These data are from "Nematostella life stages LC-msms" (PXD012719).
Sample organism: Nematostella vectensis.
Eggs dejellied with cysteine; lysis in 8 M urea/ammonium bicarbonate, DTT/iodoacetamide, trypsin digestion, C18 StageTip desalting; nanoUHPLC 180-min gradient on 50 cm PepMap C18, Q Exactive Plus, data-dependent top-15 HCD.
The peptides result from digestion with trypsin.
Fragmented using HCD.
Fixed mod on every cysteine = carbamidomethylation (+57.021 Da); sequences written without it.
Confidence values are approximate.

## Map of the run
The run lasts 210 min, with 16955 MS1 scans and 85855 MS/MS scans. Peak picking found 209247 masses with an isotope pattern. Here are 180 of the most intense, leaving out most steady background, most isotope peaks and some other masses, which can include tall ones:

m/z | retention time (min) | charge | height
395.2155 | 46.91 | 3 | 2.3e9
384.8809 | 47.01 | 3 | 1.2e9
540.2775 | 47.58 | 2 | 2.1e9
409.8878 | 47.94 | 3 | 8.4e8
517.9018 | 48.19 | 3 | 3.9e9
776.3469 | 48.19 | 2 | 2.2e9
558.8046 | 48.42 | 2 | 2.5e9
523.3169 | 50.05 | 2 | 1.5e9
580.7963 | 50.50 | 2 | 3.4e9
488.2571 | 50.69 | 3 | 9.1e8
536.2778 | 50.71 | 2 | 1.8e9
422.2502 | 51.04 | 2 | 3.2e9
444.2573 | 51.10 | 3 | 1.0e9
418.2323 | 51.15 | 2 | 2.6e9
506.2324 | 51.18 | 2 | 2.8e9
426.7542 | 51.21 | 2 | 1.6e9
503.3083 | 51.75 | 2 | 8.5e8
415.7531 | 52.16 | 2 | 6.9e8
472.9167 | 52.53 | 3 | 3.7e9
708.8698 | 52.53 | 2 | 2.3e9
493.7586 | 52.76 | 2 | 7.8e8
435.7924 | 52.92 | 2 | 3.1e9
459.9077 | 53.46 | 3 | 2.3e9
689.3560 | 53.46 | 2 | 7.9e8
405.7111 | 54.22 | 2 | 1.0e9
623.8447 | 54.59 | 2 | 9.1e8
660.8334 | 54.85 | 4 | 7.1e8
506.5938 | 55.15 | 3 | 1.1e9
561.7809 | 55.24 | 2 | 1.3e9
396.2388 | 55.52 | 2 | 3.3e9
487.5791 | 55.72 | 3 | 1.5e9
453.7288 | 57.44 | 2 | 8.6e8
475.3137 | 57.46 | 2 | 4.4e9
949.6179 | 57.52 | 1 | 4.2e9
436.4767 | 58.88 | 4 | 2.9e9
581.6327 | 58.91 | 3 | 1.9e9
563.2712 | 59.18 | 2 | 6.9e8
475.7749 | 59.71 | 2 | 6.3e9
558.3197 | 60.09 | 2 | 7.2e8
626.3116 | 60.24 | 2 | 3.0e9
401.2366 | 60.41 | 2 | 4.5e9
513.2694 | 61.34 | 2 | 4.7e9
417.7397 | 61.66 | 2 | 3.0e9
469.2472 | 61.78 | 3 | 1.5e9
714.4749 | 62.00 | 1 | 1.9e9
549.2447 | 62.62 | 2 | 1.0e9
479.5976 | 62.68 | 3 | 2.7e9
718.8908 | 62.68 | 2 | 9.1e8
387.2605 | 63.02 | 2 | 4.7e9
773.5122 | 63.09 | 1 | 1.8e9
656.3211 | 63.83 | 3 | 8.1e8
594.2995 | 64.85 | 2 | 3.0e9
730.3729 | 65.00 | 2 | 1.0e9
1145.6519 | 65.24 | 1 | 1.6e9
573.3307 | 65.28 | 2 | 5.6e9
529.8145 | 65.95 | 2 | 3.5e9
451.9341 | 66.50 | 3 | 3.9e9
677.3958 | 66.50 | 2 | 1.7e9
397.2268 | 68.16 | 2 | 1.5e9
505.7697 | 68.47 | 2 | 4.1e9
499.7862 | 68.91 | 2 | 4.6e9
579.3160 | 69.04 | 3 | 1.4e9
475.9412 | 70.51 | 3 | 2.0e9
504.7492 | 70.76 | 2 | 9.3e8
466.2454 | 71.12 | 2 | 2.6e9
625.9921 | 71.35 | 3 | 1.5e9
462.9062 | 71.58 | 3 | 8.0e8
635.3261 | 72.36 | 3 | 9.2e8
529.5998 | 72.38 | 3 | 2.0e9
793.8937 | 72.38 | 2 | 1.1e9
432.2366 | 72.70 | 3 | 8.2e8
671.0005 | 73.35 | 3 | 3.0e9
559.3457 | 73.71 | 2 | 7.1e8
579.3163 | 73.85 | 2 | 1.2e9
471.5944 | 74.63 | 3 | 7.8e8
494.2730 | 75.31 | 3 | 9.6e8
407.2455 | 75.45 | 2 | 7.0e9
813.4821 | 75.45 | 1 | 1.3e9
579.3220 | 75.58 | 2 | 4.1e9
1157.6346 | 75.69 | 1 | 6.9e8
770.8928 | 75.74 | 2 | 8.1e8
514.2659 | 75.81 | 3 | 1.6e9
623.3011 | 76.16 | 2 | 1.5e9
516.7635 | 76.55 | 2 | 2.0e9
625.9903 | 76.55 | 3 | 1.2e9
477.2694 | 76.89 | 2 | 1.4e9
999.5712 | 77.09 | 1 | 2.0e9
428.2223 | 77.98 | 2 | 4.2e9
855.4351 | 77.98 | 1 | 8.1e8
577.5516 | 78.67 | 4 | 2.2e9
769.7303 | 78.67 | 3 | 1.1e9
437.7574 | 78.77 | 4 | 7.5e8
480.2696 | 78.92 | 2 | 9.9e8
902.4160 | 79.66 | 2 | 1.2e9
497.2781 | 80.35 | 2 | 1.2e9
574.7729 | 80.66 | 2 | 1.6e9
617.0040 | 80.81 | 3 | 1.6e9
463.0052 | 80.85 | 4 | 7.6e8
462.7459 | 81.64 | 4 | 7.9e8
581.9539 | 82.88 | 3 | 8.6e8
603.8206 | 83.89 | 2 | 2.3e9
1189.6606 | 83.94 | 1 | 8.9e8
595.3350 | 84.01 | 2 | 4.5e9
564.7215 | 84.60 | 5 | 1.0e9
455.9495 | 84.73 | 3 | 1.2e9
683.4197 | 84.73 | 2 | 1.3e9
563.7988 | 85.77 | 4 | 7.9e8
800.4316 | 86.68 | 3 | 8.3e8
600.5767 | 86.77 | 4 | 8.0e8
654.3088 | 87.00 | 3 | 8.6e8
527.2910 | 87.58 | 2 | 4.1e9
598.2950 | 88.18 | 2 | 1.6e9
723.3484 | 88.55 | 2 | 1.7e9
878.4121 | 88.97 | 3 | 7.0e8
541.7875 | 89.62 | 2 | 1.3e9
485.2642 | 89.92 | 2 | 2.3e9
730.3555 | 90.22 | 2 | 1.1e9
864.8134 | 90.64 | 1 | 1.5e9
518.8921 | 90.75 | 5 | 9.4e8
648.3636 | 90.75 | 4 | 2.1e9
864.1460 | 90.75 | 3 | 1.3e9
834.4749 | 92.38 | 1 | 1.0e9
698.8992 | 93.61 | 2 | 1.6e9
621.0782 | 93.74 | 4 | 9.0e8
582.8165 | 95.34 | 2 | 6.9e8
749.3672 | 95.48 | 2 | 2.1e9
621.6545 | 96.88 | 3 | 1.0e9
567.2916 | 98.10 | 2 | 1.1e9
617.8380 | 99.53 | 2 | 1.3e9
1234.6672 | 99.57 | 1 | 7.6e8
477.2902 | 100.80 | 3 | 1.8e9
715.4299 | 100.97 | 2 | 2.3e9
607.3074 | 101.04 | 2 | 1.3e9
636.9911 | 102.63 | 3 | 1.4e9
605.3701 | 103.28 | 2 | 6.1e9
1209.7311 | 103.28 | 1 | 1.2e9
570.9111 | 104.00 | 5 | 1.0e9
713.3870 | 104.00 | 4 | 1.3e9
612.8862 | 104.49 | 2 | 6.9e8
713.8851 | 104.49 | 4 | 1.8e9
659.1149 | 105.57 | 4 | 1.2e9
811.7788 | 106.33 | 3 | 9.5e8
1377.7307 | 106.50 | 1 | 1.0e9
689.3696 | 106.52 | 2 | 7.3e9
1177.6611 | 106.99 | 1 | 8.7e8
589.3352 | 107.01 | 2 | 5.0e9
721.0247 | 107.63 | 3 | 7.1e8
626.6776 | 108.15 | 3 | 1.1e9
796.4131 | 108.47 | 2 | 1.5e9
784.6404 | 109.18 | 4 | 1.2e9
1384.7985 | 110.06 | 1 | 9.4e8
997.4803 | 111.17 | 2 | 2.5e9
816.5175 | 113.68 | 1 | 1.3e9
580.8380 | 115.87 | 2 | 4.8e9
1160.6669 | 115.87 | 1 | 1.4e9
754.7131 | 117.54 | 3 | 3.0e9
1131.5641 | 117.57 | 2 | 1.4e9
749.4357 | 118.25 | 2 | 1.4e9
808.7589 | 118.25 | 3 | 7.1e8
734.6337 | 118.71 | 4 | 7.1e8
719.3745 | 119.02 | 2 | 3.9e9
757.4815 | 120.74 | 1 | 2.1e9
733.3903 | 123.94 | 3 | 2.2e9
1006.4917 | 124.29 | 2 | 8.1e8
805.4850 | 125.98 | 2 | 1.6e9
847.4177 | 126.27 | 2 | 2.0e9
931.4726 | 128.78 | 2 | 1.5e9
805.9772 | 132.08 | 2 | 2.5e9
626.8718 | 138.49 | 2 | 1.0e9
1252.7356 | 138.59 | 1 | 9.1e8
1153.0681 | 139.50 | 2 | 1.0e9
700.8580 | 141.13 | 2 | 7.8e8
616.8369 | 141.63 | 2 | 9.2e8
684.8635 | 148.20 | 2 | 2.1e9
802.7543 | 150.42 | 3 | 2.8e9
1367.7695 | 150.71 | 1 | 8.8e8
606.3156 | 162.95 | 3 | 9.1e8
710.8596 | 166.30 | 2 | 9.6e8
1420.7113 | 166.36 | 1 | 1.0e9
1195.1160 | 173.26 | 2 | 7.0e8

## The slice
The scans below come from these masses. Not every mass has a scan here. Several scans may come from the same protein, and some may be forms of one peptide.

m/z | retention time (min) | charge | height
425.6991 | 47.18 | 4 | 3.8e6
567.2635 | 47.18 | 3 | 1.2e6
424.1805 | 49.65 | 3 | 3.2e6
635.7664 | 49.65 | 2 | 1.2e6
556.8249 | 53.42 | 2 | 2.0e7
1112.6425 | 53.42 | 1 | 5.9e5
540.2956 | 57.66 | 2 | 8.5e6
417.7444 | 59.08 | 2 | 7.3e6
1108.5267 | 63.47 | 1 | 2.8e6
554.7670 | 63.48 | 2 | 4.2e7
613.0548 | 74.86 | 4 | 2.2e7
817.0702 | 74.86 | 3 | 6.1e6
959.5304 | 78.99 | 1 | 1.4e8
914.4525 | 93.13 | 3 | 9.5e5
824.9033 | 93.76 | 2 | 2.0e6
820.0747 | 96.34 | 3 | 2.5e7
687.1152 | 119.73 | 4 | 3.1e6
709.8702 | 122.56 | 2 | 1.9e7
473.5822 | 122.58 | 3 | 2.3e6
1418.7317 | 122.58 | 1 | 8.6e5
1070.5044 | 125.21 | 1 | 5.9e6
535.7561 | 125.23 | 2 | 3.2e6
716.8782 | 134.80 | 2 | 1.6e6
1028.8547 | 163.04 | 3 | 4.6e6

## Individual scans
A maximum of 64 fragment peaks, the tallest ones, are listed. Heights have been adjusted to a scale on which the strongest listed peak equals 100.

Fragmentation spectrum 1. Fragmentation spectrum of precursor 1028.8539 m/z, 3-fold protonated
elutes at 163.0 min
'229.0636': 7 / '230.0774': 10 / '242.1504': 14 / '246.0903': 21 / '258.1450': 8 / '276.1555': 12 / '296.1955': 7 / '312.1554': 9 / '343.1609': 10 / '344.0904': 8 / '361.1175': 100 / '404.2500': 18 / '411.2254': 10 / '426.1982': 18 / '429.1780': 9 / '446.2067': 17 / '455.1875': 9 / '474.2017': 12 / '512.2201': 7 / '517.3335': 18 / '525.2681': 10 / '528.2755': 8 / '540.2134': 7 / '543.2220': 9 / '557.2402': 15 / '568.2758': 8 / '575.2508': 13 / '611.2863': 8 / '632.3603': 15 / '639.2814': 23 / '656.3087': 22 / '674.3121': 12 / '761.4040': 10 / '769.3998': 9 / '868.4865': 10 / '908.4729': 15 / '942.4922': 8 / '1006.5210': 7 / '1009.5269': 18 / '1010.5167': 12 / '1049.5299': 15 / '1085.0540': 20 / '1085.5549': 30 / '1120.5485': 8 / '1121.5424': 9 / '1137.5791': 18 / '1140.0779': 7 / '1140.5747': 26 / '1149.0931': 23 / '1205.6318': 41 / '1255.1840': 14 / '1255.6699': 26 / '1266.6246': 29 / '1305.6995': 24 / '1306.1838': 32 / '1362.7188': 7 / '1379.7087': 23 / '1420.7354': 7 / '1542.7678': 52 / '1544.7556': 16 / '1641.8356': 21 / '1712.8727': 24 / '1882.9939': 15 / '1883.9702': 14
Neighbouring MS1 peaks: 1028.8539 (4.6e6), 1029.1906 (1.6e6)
Proposed peptide: MNDLTVIQASQGLAVYLEQTFEDIKEK at M+1 (confidence 80%)
From: Phosphoglucomutase-2 (NEMVEDRAFT_v1g163252, A7RVP4), if the peptide is right
Marked peaks: 361.1175 is b3+ | 1542.7678 is y12+ | 1205.6318 is y21++ | 1085.5549 is y19++ iso1 | 1266.6246 is y10+ | 1140.5747 is y20-NH3++ | 1305.6995 is y23++ | 1712.8727 is y14+ | 1379.7087 is y11+ | 1149.0931 is y20++ | 656.3087 is b6-H2O+ | 1641.8356 is y13+ | 246.0903 is b2+ | 1085.0540 is y19++ | 1009.5269 is y8+ | 517.3335 is y4+ | 1137.5791 is y9+ | 404.2500 is y3+ | 446.2067 is a4+ | 557.2402 is b5-H2O+ | 1049.5299 is y18++ | 1882.9939 is y16+ | 908.4729 is y7+ | 632.3603 is y5+ | 242.1504 is internal-IQ | 575.2508 is b5+ | 276.1555 is y2+ | 474.2017 is b4+ | 674.3121 is b6+ | 230.0774 is internal-ND | 343.1609 is internal-NDL | 761.4040 is y6+ | 1121.5424 is y9-NH3+ iso1 | 769.3998 is b7-H2O+ | 1120.5485 is y9-NH3+ | 344.0904 is b3-NH3+ | 258.1450 is y2-H2O+ | 1140.0779 is y20-H2O++ | 229.0636 is b2-NH3+

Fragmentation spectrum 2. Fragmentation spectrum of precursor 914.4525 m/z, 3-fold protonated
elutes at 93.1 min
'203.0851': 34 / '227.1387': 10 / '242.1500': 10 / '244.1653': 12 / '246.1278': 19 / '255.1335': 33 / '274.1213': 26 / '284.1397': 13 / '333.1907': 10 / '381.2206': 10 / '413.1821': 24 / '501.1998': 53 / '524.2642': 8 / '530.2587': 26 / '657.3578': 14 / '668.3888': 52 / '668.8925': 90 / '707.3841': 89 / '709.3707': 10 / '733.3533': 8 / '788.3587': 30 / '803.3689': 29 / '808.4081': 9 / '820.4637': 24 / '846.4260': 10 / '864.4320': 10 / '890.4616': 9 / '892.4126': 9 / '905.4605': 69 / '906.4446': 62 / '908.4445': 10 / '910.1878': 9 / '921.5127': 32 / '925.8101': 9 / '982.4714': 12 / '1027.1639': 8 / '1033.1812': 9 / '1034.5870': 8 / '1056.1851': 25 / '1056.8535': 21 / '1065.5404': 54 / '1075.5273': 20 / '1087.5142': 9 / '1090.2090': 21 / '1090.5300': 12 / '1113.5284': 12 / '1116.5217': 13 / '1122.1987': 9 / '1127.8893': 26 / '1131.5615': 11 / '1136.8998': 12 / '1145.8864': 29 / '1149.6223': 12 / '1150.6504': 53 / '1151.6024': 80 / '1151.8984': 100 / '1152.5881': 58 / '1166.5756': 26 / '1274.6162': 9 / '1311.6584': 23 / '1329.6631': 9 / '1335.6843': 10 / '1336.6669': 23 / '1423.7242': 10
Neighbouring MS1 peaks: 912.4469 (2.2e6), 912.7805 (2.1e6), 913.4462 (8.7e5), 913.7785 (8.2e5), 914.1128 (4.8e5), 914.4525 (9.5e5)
Proposed peptide: CIKENSAPWETSWDLTLPQTHPK at M+3 (confidence 90%)
From: Phosphoglucomutase-2 (NEMVEDRAFT_v1g163252, A7RVP4)
Marked peaks: 707.3841 is y6+ | 921.5127 is y8+ | 803.3689 is b7+ | 274.1213 is b2+ | 820.4637 is y7+ | 246.1278 is a2+ | 1149.6223 is y10+ | 244.1653 is y2+ | 381.2206 is y3+ | 227.1387 is y2-NH3+ | 1034.5870 is y9+

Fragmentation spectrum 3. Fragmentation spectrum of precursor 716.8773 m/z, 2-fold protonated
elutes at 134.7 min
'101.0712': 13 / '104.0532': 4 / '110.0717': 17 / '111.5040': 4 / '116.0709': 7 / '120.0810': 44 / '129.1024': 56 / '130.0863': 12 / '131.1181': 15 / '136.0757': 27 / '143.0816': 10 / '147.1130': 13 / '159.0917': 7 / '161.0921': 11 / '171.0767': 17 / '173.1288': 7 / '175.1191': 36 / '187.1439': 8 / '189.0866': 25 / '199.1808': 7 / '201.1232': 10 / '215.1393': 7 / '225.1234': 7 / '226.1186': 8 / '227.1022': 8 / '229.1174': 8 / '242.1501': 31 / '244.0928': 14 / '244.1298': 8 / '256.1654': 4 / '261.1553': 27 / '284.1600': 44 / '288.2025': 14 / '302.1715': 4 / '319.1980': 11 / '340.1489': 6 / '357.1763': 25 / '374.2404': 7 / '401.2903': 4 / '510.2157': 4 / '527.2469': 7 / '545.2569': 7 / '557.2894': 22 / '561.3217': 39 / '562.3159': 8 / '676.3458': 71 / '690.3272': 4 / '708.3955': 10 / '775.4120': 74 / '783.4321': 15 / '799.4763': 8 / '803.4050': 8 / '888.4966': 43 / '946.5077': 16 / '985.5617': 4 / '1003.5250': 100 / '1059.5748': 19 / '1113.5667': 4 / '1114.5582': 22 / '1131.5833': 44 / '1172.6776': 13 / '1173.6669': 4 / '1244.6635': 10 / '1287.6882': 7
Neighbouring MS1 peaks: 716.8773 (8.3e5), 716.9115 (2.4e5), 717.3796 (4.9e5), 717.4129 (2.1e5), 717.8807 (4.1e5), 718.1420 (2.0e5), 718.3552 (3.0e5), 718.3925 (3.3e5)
Proposed peptide: not identified

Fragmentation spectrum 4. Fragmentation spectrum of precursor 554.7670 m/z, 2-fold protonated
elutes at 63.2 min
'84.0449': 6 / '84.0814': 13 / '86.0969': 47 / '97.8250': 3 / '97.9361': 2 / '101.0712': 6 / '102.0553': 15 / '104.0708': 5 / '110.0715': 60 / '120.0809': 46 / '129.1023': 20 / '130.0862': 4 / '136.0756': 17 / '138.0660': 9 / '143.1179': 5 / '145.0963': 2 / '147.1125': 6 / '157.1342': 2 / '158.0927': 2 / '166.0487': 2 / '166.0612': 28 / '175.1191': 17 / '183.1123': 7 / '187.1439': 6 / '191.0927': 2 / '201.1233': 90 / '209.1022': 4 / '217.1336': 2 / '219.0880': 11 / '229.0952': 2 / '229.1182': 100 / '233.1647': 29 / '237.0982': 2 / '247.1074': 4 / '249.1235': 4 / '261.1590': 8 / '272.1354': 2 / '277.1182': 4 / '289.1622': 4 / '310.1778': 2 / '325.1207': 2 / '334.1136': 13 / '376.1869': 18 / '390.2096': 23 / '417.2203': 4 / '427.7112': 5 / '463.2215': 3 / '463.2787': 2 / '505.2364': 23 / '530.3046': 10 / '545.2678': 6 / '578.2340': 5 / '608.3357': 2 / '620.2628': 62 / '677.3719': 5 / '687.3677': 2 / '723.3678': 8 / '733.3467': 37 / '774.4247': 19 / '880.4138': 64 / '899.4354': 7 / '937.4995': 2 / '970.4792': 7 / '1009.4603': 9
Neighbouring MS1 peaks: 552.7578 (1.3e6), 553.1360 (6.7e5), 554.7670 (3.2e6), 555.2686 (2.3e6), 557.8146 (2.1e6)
Proposed peptide: VEFIDDTNR (confidence 99%)
From: Small ribosomal subunit protein eS28 (NEMVEDRAFT_v1g149719, A7T856)
Marked peaks: 229.1182 is b2+ | 201.1233 is a2+ | 880.4138 is y7+ | 620.2628 is y5+ | 86.0969 is immonium L/I | 120.0809 is immonium F | 733.3467 is y6+ | 233.1647 is internal-FI-CO | 505.2364 is y4+ | 390.2096 is y3+ | 376.1869 is b3+ | 175.1191 is y1+ | 102.0553 is immonium E | 1009.4603 is y8+ | 261.1590 is internal-FI | 84.0449 is immonium E-H2O | 277.1182 is internal-EF | 249.1235 is internal-EF-CO | 289.1622 is y2+ | 158.0927 is y1-NH3+ | 272.1354 is y2-NH3+

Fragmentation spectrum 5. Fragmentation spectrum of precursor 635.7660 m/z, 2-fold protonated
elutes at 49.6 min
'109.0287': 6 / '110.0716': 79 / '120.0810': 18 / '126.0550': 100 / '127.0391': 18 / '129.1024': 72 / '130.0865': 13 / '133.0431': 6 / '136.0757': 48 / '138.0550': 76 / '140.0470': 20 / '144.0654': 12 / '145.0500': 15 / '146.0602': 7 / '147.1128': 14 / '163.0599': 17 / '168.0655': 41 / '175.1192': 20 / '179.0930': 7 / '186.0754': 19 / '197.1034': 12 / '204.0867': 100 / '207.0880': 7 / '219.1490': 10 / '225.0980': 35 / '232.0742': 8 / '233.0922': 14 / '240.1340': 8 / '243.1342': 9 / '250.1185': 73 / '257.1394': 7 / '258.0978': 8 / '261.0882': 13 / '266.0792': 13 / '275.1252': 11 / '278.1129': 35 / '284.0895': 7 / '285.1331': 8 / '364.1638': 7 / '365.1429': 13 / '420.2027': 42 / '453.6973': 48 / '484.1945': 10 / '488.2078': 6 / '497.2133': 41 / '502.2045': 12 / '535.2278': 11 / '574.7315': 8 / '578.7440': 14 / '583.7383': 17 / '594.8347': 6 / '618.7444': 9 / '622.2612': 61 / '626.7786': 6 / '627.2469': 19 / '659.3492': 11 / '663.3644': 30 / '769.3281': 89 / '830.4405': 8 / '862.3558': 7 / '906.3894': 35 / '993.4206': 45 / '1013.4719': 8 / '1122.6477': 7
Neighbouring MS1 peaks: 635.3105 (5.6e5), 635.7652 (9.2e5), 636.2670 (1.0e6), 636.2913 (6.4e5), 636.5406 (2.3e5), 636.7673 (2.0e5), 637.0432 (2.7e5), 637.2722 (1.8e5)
Proposed peptide: NYSHFSDMNR (confidence 99%)
From: Phosphoglucomutase-2 (NEMVEDRAFT_v1g163252, A7RVP4)
Marked peaks: 769.3281 is y6+ | 110.0716 is immonium H | 250.1185 is a2+ | 622.2612 is y5+ | 136.0757 is immonium Y | 453.6973 is y7++ | 993.4206 is y8+ | 420.2027 is y3+ | 497.2133 is y8++ | 225.0980 is internal-SH | 906.3894 is y7+ | 278.1129 is b2+ | 175.1192 is y1+ | 627.2469 is parent-NH3++ | 120.0810 is immonium F | 578.7440 is y9++ | 261.0882 is b2-NH3+ | 365.1429 is b3+ | 197.1034 is internal-SH-CO | 502.2045 is b4+ | 535.2278 is y4+ | 484.1945 is b4-H2O+ | 285.1331 is internal-HF | 257.1394 is internal-HF-CO | 207.0880 is internal-SH-H2O | 488.2078 is y8-H2O++

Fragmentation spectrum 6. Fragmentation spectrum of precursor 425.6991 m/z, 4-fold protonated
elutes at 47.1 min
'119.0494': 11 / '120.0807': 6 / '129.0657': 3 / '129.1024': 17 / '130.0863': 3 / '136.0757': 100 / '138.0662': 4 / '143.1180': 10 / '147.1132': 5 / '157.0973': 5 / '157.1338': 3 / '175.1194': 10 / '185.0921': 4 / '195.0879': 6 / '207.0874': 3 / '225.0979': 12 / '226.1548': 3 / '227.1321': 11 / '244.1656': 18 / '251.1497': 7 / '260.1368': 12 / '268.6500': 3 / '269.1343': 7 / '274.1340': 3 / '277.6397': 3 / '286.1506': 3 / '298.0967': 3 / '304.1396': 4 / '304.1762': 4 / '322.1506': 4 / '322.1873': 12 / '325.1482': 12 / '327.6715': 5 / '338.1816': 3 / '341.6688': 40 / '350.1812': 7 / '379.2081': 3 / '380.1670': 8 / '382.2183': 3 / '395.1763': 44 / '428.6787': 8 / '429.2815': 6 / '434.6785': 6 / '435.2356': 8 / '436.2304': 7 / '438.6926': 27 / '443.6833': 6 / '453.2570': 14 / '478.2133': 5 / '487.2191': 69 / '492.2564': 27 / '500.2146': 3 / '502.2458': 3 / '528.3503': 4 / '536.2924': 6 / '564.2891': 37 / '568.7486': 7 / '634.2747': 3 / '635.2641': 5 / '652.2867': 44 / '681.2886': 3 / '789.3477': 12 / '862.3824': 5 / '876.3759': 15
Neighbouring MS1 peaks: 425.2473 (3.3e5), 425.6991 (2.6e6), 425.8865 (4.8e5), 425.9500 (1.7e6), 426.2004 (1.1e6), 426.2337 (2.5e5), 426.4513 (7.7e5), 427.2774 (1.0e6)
Proposed peptide: ALHGGQYPSHCGPYR (confidence 99%)
From: Phosphoglucomutase-2 (NEMVEDRAFT_v1g163252, A7RVP4)
Marked peaks: 136.0757 is immonium Y | 487.2191 is y8++ | 395.1763 is y6++ | 652.2867 is y5+ | 564.2891 is b6+ | 438.6926 is y7++ | 492.2564 is y4+ | 876.3759 is y7+ | 789.3477 is y6+ | 322.1873 is b3+ | 325.1482 is y8+++ | 225.0979 is internal-SH | 175.1194 is y1+ | 380.1670 is internal-HGGQ | 435.2356 is y3+ | 436.2304 is b5+ | 568.7486 is y9++ | 251.1497 is internal-LH | 195.0879 is internal-HG | 536.2924 is a6+ | 157.0973 is internal-PS-CO | 478.2133 is y8-H2O++ | 635.2641 is y5-NH3+ | 304.1396 is internal-PSH-H2O | 322.1506 is internal-PSH | 185.0921 is internal-PS | 304.1762 is b3-H2O+ | 274.1340 is b6-NH3++ | 298.0967 is internal-HC | 338.1816 is y2+ | 207.0874 is internal-SH-H2O | 157.1338 is a2+ | 379.2081 is b4+ | 681.2886 is y12-NH3++

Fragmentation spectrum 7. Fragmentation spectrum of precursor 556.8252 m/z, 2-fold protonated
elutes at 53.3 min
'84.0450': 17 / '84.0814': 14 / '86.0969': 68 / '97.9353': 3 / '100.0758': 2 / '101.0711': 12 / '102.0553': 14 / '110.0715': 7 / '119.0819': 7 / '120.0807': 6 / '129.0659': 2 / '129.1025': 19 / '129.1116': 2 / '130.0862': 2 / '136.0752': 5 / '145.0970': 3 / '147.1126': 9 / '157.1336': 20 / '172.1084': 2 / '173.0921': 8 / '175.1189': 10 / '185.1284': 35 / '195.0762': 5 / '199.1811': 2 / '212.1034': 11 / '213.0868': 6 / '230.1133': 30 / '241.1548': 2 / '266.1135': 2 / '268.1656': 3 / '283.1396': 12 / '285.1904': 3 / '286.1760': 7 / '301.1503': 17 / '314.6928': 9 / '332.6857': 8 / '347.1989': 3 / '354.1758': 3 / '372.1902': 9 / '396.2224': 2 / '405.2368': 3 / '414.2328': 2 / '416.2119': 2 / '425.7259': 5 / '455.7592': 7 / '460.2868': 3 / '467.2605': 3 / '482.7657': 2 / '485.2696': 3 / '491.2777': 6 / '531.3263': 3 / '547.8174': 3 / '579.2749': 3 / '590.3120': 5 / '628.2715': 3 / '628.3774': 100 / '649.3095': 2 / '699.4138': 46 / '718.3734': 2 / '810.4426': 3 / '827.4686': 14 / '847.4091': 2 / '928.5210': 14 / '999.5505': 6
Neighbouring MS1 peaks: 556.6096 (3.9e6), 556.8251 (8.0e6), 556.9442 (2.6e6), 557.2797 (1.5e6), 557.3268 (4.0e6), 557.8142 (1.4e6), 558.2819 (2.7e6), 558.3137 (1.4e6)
Proposed peptide: IATQAPALATR (confidence 99%)
From: ATP synthase subunit (NEMVEDRAFT_v1g186925, A7S8G1)
Marked peaks: 628.3774 is y6+ | 86.0969 is immonium L/I | 699.4138 is y7+ | 185.1284 is b2+ | 230.1133 is internal-TQ | 157.1336 is a2+ | 301.1503 is internal-ATQ | 84.0450 is immonium Q-NH3 | 827.4686 is y8+ | 928.5210 is y9+ | 101.0711 is immonium Q | 283.1396 is internal-ATQ-H2O | 212.1034 is internal-TQ-H2O | 175.1189 is y1+ | 372.1902 is internal-ATQA | 314.6928 is y6++ | 173.0921 is internal-AT | 455.7592 is y9-H2O++ | 286.1760 is b3+ | 491.2777 is y10-H2O++ | 999.5505 is y10+ | 547.8174 is parent-H2O++ | 145.0970 is internal-AT-CO | 268.1656 is b3-H2O+ | 467.2605 is b5-H2O+ | 460.2868 is y4+ | 347.1989 is y3+ | 810.4426 is y8-NH3+ | 405.2368 is y8-H2O++ | 485.2696 is b5+ | 531.3263 is y5+ | 396.2224 is b4-H2O+ | 414.2328 is b4+ | 129.1116 is immonium R

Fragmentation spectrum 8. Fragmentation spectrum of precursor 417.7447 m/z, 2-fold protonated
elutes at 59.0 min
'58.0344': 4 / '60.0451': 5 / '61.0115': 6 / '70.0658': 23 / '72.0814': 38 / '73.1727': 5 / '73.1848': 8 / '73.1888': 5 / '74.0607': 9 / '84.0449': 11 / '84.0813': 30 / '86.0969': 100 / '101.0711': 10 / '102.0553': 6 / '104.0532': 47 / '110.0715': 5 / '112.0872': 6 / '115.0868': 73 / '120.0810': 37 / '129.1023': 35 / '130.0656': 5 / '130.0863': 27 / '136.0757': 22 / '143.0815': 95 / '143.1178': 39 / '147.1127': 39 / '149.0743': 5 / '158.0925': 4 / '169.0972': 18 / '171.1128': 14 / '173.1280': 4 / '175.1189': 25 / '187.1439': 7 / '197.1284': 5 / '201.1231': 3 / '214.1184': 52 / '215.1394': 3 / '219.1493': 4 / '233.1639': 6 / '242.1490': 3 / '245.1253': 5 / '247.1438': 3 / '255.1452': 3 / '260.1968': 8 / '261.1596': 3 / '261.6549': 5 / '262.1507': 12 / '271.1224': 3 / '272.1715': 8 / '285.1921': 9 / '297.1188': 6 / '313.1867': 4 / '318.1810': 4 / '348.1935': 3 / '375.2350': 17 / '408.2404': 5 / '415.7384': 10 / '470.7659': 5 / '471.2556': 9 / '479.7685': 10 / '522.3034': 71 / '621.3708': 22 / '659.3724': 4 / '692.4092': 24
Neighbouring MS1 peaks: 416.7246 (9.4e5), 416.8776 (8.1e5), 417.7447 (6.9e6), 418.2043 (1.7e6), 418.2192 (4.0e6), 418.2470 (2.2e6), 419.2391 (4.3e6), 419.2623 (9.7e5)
Proposed peptide: AAAVFLSR (confidence 99%)
From: Phosphoglucomutase-2 (NEMVEDRAFT_v1g163252, A7RVP4)
Marked peaks: 86.0969 is immonium L/I | 143.0815 is b2+ | 115.0868 is a2+ | 522.3034 is y4+ | 214.1184 is b3+ | 143.1178 is internal-AV-CO | 72.0814 is immonium V | 120.0810 is immonium F | 175.1189 is y1+ | 692.4092 is y6+ | 621.3708 is y5+ | 375.2350 is y3+ | 171.1128 is internal-AV | 262.1507 is y2+ | 285.1921 is a4+ | 112.0872 is immonium R-NH3 | 233.1639 is internal-FL-CO | 245.1253 is y2-NH3+ | 261.6549 is y4++ | 60.0451 is immonium S | 158.0925 is y1-NH3+ | 313.1867 is b4+ | 219.1493 is internal-VF-CO | 173.1280 is internal-LS-CO | 318.1810 is internal-AVF | 242.1490 is internal-AAV | 247.1438 is internal-VF | 261.1596 is internal-FL | 348.1935 is internal-FLS | 201.1231 is internal-LS

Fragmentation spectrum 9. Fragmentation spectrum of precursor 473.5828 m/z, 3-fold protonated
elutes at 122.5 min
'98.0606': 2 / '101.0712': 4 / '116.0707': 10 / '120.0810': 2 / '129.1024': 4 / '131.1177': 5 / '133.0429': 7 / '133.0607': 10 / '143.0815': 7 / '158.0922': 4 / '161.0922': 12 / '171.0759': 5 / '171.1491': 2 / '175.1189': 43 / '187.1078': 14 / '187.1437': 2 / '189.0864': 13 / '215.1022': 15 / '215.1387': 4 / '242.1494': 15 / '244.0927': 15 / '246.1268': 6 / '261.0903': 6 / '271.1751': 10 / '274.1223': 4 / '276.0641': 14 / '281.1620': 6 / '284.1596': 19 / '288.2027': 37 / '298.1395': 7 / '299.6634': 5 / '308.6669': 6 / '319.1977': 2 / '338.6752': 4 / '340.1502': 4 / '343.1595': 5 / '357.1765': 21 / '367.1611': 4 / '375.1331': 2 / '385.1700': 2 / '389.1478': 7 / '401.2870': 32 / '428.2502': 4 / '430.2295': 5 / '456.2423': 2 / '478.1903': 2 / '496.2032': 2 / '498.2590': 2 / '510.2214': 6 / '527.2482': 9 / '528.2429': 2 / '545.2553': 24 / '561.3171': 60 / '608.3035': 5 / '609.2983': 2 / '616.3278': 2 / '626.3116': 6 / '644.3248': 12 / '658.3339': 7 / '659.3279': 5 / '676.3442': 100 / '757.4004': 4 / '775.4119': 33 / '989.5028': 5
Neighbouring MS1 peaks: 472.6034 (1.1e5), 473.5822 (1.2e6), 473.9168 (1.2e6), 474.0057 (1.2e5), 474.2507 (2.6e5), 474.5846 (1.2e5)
Proposed peptide: STLQDVVDCIIR (confidence 99%)
From: Phosphoglucomutase-2 (NEMVEDRAFT_v1g163252, A7RVP4)
Marked peaks: 676.3442 is y5+ | 561.3171 is y4+ | 175.1189 is y1+ | 288.2027 is y2+ | 775.4119 is y6+ | 401.2870 is y3+ | 545.2553 is b5+ | 357.1765 is internal-LQD | 284.1596 is b3-H2O+ | 242.1494 is internal-LQ | 215.1022 is internal-DV | 244.0927 is internal-QD | 187.1078 is internal-DV-CO | 276.0641 is internal-DC | 189.0864 is b2+ | 161.0922 is a2+ | 644.3248 is b6+ | 271.1751 is y2-NH3+ | 527.2482 is b5-H2O+ | 389.1478 is internal-DCI | 133.0429 is immonium C(cam) | 658.3339 is y5-H2O+ | 281.1620 is y4++ | 246.1268 is internal-CI-CO | 626.3116 is b6-H2O+ | 171.0759 is b2-H2O+ | 343.1595 is internal-QDV | 989.5028 is y8+ | 430.2295 is b4+ | 101.0712 is immonium Q | 338.6752 is y5++ | 274.1223 is internal-CI | 215.1387 is internal-TL | 757.4004 is y6-H2O+ | 158.0922 is y1-NH3+ | 456.2423 is internal-LQDV | 187.1437 is internal-TL-CO | 616.3278 is a6+ | 375.1331 is internal-VDC

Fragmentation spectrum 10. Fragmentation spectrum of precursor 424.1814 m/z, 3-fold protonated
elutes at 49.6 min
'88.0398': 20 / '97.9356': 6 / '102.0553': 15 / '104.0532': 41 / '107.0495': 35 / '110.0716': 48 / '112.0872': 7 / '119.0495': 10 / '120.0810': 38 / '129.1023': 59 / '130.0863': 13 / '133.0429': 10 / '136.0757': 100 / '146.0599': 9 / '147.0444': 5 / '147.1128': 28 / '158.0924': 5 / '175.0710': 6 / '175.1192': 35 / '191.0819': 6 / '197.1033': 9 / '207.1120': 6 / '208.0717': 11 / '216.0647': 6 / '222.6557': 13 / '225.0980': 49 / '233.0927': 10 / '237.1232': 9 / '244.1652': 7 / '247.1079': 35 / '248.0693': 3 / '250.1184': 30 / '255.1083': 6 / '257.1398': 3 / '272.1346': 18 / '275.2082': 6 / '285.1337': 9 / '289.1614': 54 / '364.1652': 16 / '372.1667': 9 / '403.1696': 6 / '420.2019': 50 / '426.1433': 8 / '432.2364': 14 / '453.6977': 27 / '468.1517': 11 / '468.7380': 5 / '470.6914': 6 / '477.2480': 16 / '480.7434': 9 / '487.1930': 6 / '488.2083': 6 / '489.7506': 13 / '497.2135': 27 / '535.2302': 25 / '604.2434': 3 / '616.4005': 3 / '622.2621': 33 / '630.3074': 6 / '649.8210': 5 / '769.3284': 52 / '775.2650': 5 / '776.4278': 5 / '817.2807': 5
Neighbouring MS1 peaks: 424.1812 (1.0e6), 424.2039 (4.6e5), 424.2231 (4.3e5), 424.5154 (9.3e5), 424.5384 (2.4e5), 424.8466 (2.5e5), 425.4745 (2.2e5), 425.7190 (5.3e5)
Same neutral mass as scan 5, at another charge and at about the same time. Shared peaks include that scan's y1+, y3+, y4+, y5+, y6+, y7++ and y8++.
Proposed peptide: NYSHFSDMNR (confidence 99%)
From: Phosphoglucomutase-2 (NEMVEDRAFT_v1g163252, A7RVP4)
Marked peaks: 136.0757 is immonium Y | 289.1614 is y2+ | 769.3284 is y6+ | 420.2019 is y3+ | 225.0980 is internal-SH | 110.0716 is immonium H | 104.0532 is immonium M | 120.0810 is immonium F | 175.1192 is y1+ | 622.2621 is y5+ | 250.1184 is a2+ | 453.6977 is y7++ | 497.2135 is y8++ | 535.2302 is y4+ | 88.0398 is immonium D | 272.1346 is y2-NH3+ | 197.1033 is internal-SH-CO | 372.1667 is internal-SHF | 285.1337 is internal-HF | 112.0872 is immonium R-NH3 | 488.2083 is y8-H2O++ | 487.1930 is internal-HFSD | 158.0924 is y1-NH3+ | 257.1398 is internal-HF-CO

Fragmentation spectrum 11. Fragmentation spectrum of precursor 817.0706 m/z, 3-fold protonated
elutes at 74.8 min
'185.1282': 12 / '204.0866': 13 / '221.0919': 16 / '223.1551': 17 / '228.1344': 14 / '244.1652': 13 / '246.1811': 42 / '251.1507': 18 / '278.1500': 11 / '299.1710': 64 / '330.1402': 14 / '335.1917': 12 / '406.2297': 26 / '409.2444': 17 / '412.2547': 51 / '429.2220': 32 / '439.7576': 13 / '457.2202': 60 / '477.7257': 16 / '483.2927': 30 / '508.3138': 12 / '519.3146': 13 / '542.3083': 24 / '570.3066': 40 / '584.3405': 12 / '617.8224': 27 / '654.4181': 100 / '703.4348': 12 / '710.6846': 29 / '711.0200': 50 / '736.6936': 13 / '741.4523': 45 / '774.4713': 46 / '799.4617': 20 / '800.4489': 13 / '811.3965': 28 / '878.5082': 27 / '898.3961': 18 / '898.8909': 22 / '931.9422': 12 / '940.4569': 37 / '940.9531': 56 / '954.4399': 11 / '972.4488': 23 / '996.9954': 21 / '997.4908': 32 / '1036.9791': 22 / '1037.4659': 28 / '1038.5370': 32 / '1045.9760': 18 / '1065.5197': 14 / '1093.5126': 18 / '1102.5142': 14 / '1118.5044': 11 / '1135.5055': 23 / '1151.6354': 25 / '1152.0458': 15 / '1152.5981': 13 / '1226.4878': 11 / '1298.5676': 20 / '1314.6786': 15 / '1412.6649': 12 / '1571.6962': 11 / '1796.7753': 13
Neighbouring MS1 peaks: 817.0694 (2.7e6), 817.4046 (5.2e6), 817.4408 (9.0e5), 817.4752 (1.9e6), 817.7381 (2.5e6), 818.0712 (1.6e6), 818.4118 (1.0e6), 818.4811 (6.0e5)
Proposed peptide: YGVHISNNSYYLCHSPPTIVK (confidence 99%)
From: Phosphoglucomutase-2 (NEMVEDRAFT_v1g163252, A7RVP4)
Marked peaks: 654.4181 is y6+ | 457.2202 is b4+ | 940.9531 is y16++ iso1 | 711.0200 is y18+++ iso1 | 741.4523 is y7+ | 246.1811 is y2+ | 570.3066 is b5+ | 940.4569 is y16++ | 429.2220 is a4+ | 997.4908 is y17++ iso1 | 1038.5370 is y9+ | 710.6846 is y18+++ | 1037.4659 is b18-NH3++ | 811.3965 is parent-NH3+++ | 878.5082 is y8+ | 1151.6354 is y10+ | 542.3083 is a5+ | 972.4488 is b9+ | 1135.5055 is b10+ | 898.8909 is b15++ iso1 | 1036.9791 is b18-H2O++ | 996.9954 is y17++ | 1298.5676 is b11+ | 1093.5126 is b19-H2O++ | 251.1507 is internal-HI | 898.3961 is b15++ | 1045.9760 is b18++ | 409.2444 is internal-PPTI | 223.1551 is internal-HI-CO | 477.7257 is b9-H2O++ | 221.0919 is b2+ | 1314.6786 is y11+ | 1152.0458 is b20++ | 1065.5197 is y18++ | 1102.5142 is b19++ | 439.7576 is y8++ | 931.9422 is y16-NH3++ | 508.3138 is internal-PPTIV | 954.4399 is b9-H2O+ | 1571.6962 is b13+ | 1118.5044 is b10-NH3+

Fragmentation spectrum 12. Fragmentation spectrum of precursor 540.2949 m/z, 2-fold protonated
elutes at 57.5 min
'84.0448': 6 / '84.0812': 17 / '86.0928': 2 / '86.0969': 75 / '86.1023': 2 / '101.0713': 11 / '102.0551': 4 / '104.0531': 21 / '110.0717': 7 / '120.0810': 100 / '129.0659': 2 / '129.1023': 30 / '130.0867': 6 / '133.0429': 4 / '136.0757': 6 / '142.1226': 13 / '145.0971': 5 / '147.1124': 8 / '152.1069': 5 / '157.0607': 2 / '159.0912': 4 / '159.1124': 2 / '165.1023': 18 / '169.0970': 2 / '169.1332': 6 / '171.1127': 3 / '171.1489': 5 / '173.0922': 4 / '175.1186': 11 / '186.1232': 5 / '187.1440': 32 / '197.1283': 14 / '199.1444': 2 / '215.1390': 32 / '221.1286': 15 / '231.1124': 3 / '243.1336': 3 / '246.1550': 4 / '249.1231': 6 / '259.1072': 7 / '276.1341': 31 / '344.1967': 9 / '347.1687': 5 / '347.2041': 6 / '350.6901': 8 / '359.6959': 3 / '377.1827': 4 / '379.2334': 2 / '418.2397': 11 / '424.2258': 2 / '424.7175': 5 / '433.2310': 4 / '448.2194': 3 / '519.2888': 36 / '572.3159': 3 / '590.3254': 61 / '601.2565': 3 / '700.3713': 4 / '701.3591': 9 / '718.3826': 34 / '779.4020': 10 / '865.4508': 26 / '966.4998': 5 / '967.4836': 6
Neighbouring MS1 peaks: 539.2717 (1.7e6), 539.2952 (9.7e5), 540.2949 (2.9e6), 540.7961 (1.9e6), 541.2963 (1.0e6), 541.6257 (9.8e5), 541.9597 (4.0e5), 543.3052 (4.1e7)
Proposed peptide: LTFQATATAR (confidence 99%)
From: ATP synthase subunit (NEMVEDRAFT_v1g186925, A7S8G1)
Marked peaks: 120.0810 is immonium F | 86.0969 is immonium L/I | 590.3254 is y6+ | 519.2888 is y5+ | 718.3826 is y7+ | 215.1390 is b2+ | 187.1440 is a2+ | 276.1341 is internal-FQ | 865.4508 is y8+ | 221.1286 is internal-TF-CO | 197.1283 is b2-H2O+ | 418.2397 is y4+ | 101.0713 is immonium Q | 175.1186 is y1+ | 344.1967 is b3-H2O+ | 701.3591 is y7-NH3+ | 350.6901 is y7-H2O++ | 84.0448 is immonium Q-NH3 | 249.1231 is internal-TF | 347.2041 is y3+ | 424.7175 is y8-NH3++ | 966.4998 is y9+ | 145.0971 is internal-AT-CO | 347.1687 is internal-FQA | 433.2310 is y8++ | 700.3713 is y7-H2O+ | 377.1827 is internal-TFQ | 246.1550 is y2+ | 173.0922 is internal-AT | 572.3159 is y6-H2O+ | 359.6959 is y7++ | 448.2194 is internal-TFQA | 231.1124 is internal-TF-H2O | 424.2258 is y8-H2O++

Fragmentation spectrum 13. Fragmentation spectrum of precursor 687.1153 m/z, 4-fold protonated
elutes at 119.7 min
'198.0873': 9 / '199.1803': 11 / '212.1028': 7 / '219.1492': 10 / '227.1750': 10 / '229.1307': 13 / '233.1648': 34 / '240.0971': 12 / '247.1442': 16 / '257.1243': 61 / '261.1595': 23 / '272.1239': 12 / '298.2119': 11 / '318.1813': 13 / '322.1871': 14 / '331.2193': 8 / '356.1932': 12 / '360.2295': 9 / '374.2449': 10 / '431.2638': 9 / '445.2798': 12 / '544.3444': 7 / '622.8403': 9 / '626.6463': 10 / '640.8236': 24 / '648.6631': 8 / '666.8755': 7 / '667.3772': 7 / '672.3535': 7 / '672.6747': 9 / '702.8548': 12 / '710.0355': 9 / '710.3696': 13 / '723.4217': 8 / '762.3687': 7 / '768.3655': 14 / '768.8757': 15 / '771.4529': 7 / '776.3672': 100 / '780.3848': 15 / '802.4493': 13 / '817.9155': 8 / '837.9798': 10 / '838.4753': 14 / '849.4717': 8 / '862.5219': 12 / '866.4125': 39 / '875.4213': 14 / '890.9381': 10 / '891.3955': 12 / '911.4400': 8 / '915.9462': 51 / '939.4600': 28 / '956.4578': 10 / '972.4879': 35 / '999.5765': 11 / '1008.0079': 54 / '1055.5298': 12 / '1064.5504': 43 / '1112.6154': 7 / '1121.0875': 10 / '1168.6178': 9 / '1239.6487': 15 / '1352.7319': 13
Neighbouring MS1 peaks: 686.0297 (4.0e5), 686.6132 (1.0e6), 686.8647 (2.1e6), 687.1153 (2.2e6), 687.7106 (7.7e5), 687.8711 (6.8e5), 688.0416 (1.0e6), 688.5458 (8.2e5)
Proposed peptide: NAAVFILAIVGDRPTWKDPNNEFR at M+2 (confidence 99%)
From: Thioredoxin domain-containing protein 17 (NEMVEDRAFT_v1g165587, A7S2D0)
Marked peaks: 776.3672 is y6+ | 257.1243 is b3+ | 1008.0079 is y17++ | 915.9462 is y15++ | 1064.5504 is y18++ | 866.4125 is y14++ | 972.4879 is y16++ | 233.1648 is internal-FI-CO | 261.1595 is internal-FI | 247.1442 is internal-VF | 780.3848 is y12++ | 322.1871 is y2+ | 710.3696 is y18+++ iso1 | 229.1307 is a3+ | 318.1813 is internal-AVF | 272.1239 is internal-VGD | 240.0971 is b3-NH3+ | 445.2798 is internal-FILA | 356.1932 is b4+ | 891.3955 is y7+ | 199.1803 is internal-IL-CO | 298.2119 is internal-ILA | 219.1492 is internal-VF-CO | 227.1750 is internal-IL | 1121.0875 is y19++ | 374.2449 is internal-FIL | 710.0355 is y18+++ | 431.2638 is internal-AVFI | 360.2295 is internal-VFI | 648.6631 is y16+++ | 212.1028 is internal-PN

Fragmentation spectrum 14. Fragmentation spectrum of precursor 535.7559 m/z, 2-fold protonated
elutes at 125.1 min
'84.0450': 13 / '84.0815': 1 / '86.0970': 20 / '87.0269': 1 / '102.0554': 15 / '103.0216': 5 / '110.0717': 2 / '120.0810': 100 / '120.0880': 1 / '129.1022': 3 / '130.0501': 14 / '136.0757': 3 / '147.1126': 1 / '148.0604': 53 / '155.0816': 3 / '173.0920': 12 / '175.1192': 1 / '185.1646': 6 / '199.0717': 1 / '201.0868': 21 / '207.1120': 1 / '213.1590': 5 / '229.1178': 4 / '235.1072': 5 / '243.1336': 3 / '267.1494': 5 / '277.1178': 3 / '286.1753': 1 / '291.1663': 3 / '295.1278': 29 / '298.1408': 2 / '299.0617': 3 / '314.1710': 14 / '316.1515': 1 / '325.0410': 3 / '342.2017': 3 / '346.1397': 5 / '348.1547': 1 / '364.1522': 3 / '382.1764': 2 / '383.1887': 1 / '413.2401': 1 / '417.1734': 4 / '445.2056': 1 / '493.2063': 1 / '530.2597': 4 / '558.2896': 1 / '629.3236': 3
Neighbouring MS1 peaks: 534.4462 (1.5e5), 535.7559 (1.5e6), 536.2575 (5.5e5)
Proposed peptide: AELVESFFE (confidence 99%)
From: Thioredoxin domain-containing protein 17 (NEMVEDRAFT_v1g165587, A7S2D0)
Marked peaks: 120.0810 is immonium F | 148.0604 is y1+ | 295.1278 is y2+ | 201.0868 is b2+ | 86.0970 is immonium L/I | 102.0554 is immonium E | 130.0501 is y1-H2O+ | 314.1710 is b3+ | 84.0450 is immonium E-H2O | 173.0920 is a2+ | 185.1646 is internal-LV-CO | 346.1397 is internal-ESF-H2O | 235.1072 is internal-SF | 213.1590 is internal-LV | 229.1178 is internal-VE | 364.1522 is internal-ESF | 342.2017 is internal-ELV | 277.1178 is y2-H2O+ | 243.1336 is internal-EL | 382.1764 is internal-SFF | 298.1408 is internal-VES-H2O | 316.1515 is internal-VES | 413.2401 is b4+ | 286.1753 is a3+ | 207.1120 is internal-SF-CO

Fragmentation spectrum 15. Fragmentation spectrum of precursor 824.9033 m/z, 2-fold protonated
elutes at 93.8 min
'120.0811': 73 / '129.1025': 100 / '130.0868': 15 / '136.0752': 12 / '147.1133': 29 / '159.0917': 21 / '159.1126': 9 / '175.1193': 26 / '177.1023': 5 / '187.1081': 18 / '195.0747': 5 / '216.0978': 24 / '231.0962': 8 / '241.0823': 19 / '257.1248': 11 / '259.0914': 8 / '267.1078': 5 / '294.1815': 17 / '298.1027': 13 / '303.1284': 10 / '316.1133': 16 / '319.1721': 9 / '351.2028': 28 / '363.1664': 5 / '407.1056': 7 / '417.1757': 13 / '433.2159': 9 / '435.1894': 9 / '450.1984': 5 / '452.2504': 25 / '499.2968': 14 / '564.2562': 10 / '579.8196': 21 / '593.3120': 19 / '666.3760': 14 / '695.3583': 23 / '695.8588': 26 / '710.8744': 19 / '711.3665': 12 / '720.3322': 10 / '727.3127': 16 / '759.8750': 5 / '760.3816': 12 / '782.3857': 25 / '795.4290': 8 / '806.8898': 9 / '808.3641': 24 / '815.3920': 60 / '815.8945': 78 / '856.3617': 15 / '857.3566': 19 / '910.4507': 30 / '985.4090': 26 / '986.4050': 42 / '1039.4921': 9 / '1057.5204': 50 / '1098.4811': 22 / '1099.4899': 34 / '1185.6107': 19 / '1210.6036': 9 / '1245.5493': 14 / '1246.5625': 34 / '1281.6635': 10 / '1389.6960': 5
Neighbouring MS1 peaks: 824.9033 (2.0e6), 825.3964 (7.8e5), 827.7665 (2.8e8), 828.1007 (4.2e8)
Proposed peptide: EEGFKFDETLTGFK at M+1 (confidence 99%)
From: Phosphoglucomutase-2 (NEMVEDRAFT_v1g163252, A7RVP4)
Marked peaks: 129.1025 is y1-H2O+ | 815.8945 is parent-NH3++ | 120.0811 is immonium F | 815.3920 is parent-H2O++ | 1057.5204 is y9+ | 910.4507 is y8+ | 147.1133 is y1+ | 351.2028 is y3+ | 695.8588 is y12++ iso1 | 452.2504 is y4+ | 695.3583 is y12++ | 1185.6107 is y10+ | 593.3120 is y10++ | 241.0823 is b2-H2O+ | 294.1815 is y2+ | 316.1133 is b3+ | 130.0868 is y1-NH3+ | 666.3760 is y6+ | 298.1027 is b3-H2O+ | 760.3816 is y13++ iso1 | 720.3322 is b6-H2O+ | 1039.4921 is y9-H2O+ | 259.0914 is b2+ | 231.0962 is a2+ | 795.4290 is y7+ | 759.8750 is y13++ | 1389.6960 is y12+

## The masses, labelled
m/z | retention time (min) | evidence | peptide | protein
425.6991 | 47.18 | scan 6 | ALHGGQYPSHCGPYR | Phosphoglucomutase-2 (A7RVP4)
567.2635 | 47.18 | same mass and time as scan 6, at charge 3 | ALHGGQYPSHCGPYR | Phosphoglucomutase-2 (A7RVP4)
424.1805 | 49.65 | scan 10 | NYSHFSDMNR | Phosphoglucomutase-2 (A7RVP4)
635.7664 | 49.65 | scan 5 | NYSHFSDMNR | Phosphoglucomutase-2 (A7RVP4)
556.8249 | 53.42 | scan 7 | IATQAPALATR | ATP synthase subunit (A7S8G1)
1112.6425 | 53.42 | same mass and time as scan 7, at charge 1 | IATQAPALATR | ATP synthase subunit (A7S8G1)
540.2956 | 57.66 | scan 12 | LTFQATATAR | ATP synthase subunit (A7S8G1)
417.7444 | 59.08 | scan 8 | AAAVFLSR | Phosphoglucomutase-2 (A7RVP4)
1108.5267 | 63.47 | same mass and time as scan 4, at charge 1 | VEFIDDTNR | Small ribosomal subunit protein eS28 (A7T856)
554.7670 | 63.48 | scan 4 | VEFIDDTNR | Small ribosomal subunit protein eS28 (A7T856)
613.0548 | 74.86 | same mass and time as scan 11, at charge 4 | YGVHISNNSYYLCHSPPTIVK | Phosphoglucomutase-2 (A7RVP4)
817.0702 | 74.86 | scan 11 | YGVHISNNSYYLCHSPPTIVK | Phosphoglucomutase-2 (A7RVP4)
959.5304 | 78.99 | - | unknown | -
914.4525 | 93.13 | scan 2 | CIKENSAPWETSWDLTLPQTHPK at M+3 | Phosphoglucomutase-2 (A7RVP4)
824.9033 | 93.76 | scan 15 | EEGFKFDETLTGFK at M+1 | Phosphoglucomutase-2 (A7RVP4)
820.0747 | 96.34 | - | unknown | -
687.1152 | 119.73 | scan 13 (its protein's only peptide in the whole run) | NAAVFILAIVGDRPTWKDPNNEFR at M+2 | Thioredoxin domain-containing protein 17 (A7S2D0) (rests on one peptide)
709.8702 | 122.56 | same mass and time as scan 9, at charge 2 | STLQDVVDCIIR | Phosphoglucomutase-2 (A7RVP4)
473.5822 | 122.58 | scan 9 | STLQDVVDCIIR | Phosphoglucomutase-2 (A7RVP4)
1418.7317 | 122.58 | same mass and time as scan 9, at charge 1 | STLQDVVDCIIR | Phosphoglucomutase-2 (A7RVP4)
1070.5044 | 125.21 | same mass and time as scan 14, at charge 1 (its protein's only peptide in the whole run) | AELVESFFE | Thioredoxin domain-containing protein 17 (A7S2D0) (rests on one peptide)
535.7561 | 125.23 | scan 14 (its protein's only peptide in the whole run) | AELVESFFE | Thioredoxin domain-containing protein 17 (A7S2D0) (rests on one peptide)
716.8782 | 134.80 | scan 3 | unknown | -
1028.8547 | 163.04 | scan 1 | MNDLTVIQASQGLAVYLEQTFEDIKEK at M+1 (uncertain) | Phosphoglucomutase-2 (A7RVP4), if the peptide is right

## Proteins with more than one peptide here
- Scans 2, 5, 6, 8, 9, 10, 11 and 15: 7 peptides of Phosphoglucomutase-2 (NEMVEDRAFT_v1g163252, A7RVP4). These scans cover residues 120-127, 191-213, 231-240, 386-399, 468-488, 495-509 and 582-593 of its 612 residues. Scan 1 may belong here too.
- Scans 7 and 12: 2 peptides of ATP synthase subunit (NEMVEDRAFT_v1g186925, A7S8G1). These scans cover residues 12-32 of its 114 residues.
- Scans 13 and 14: 2 peptides of Thioredoxin domain-containing protein 17 (NEMVEDRAFT_v1g165587, A7S2D0). These scans cover residues 66-89 and 120-128 of its 128 residues.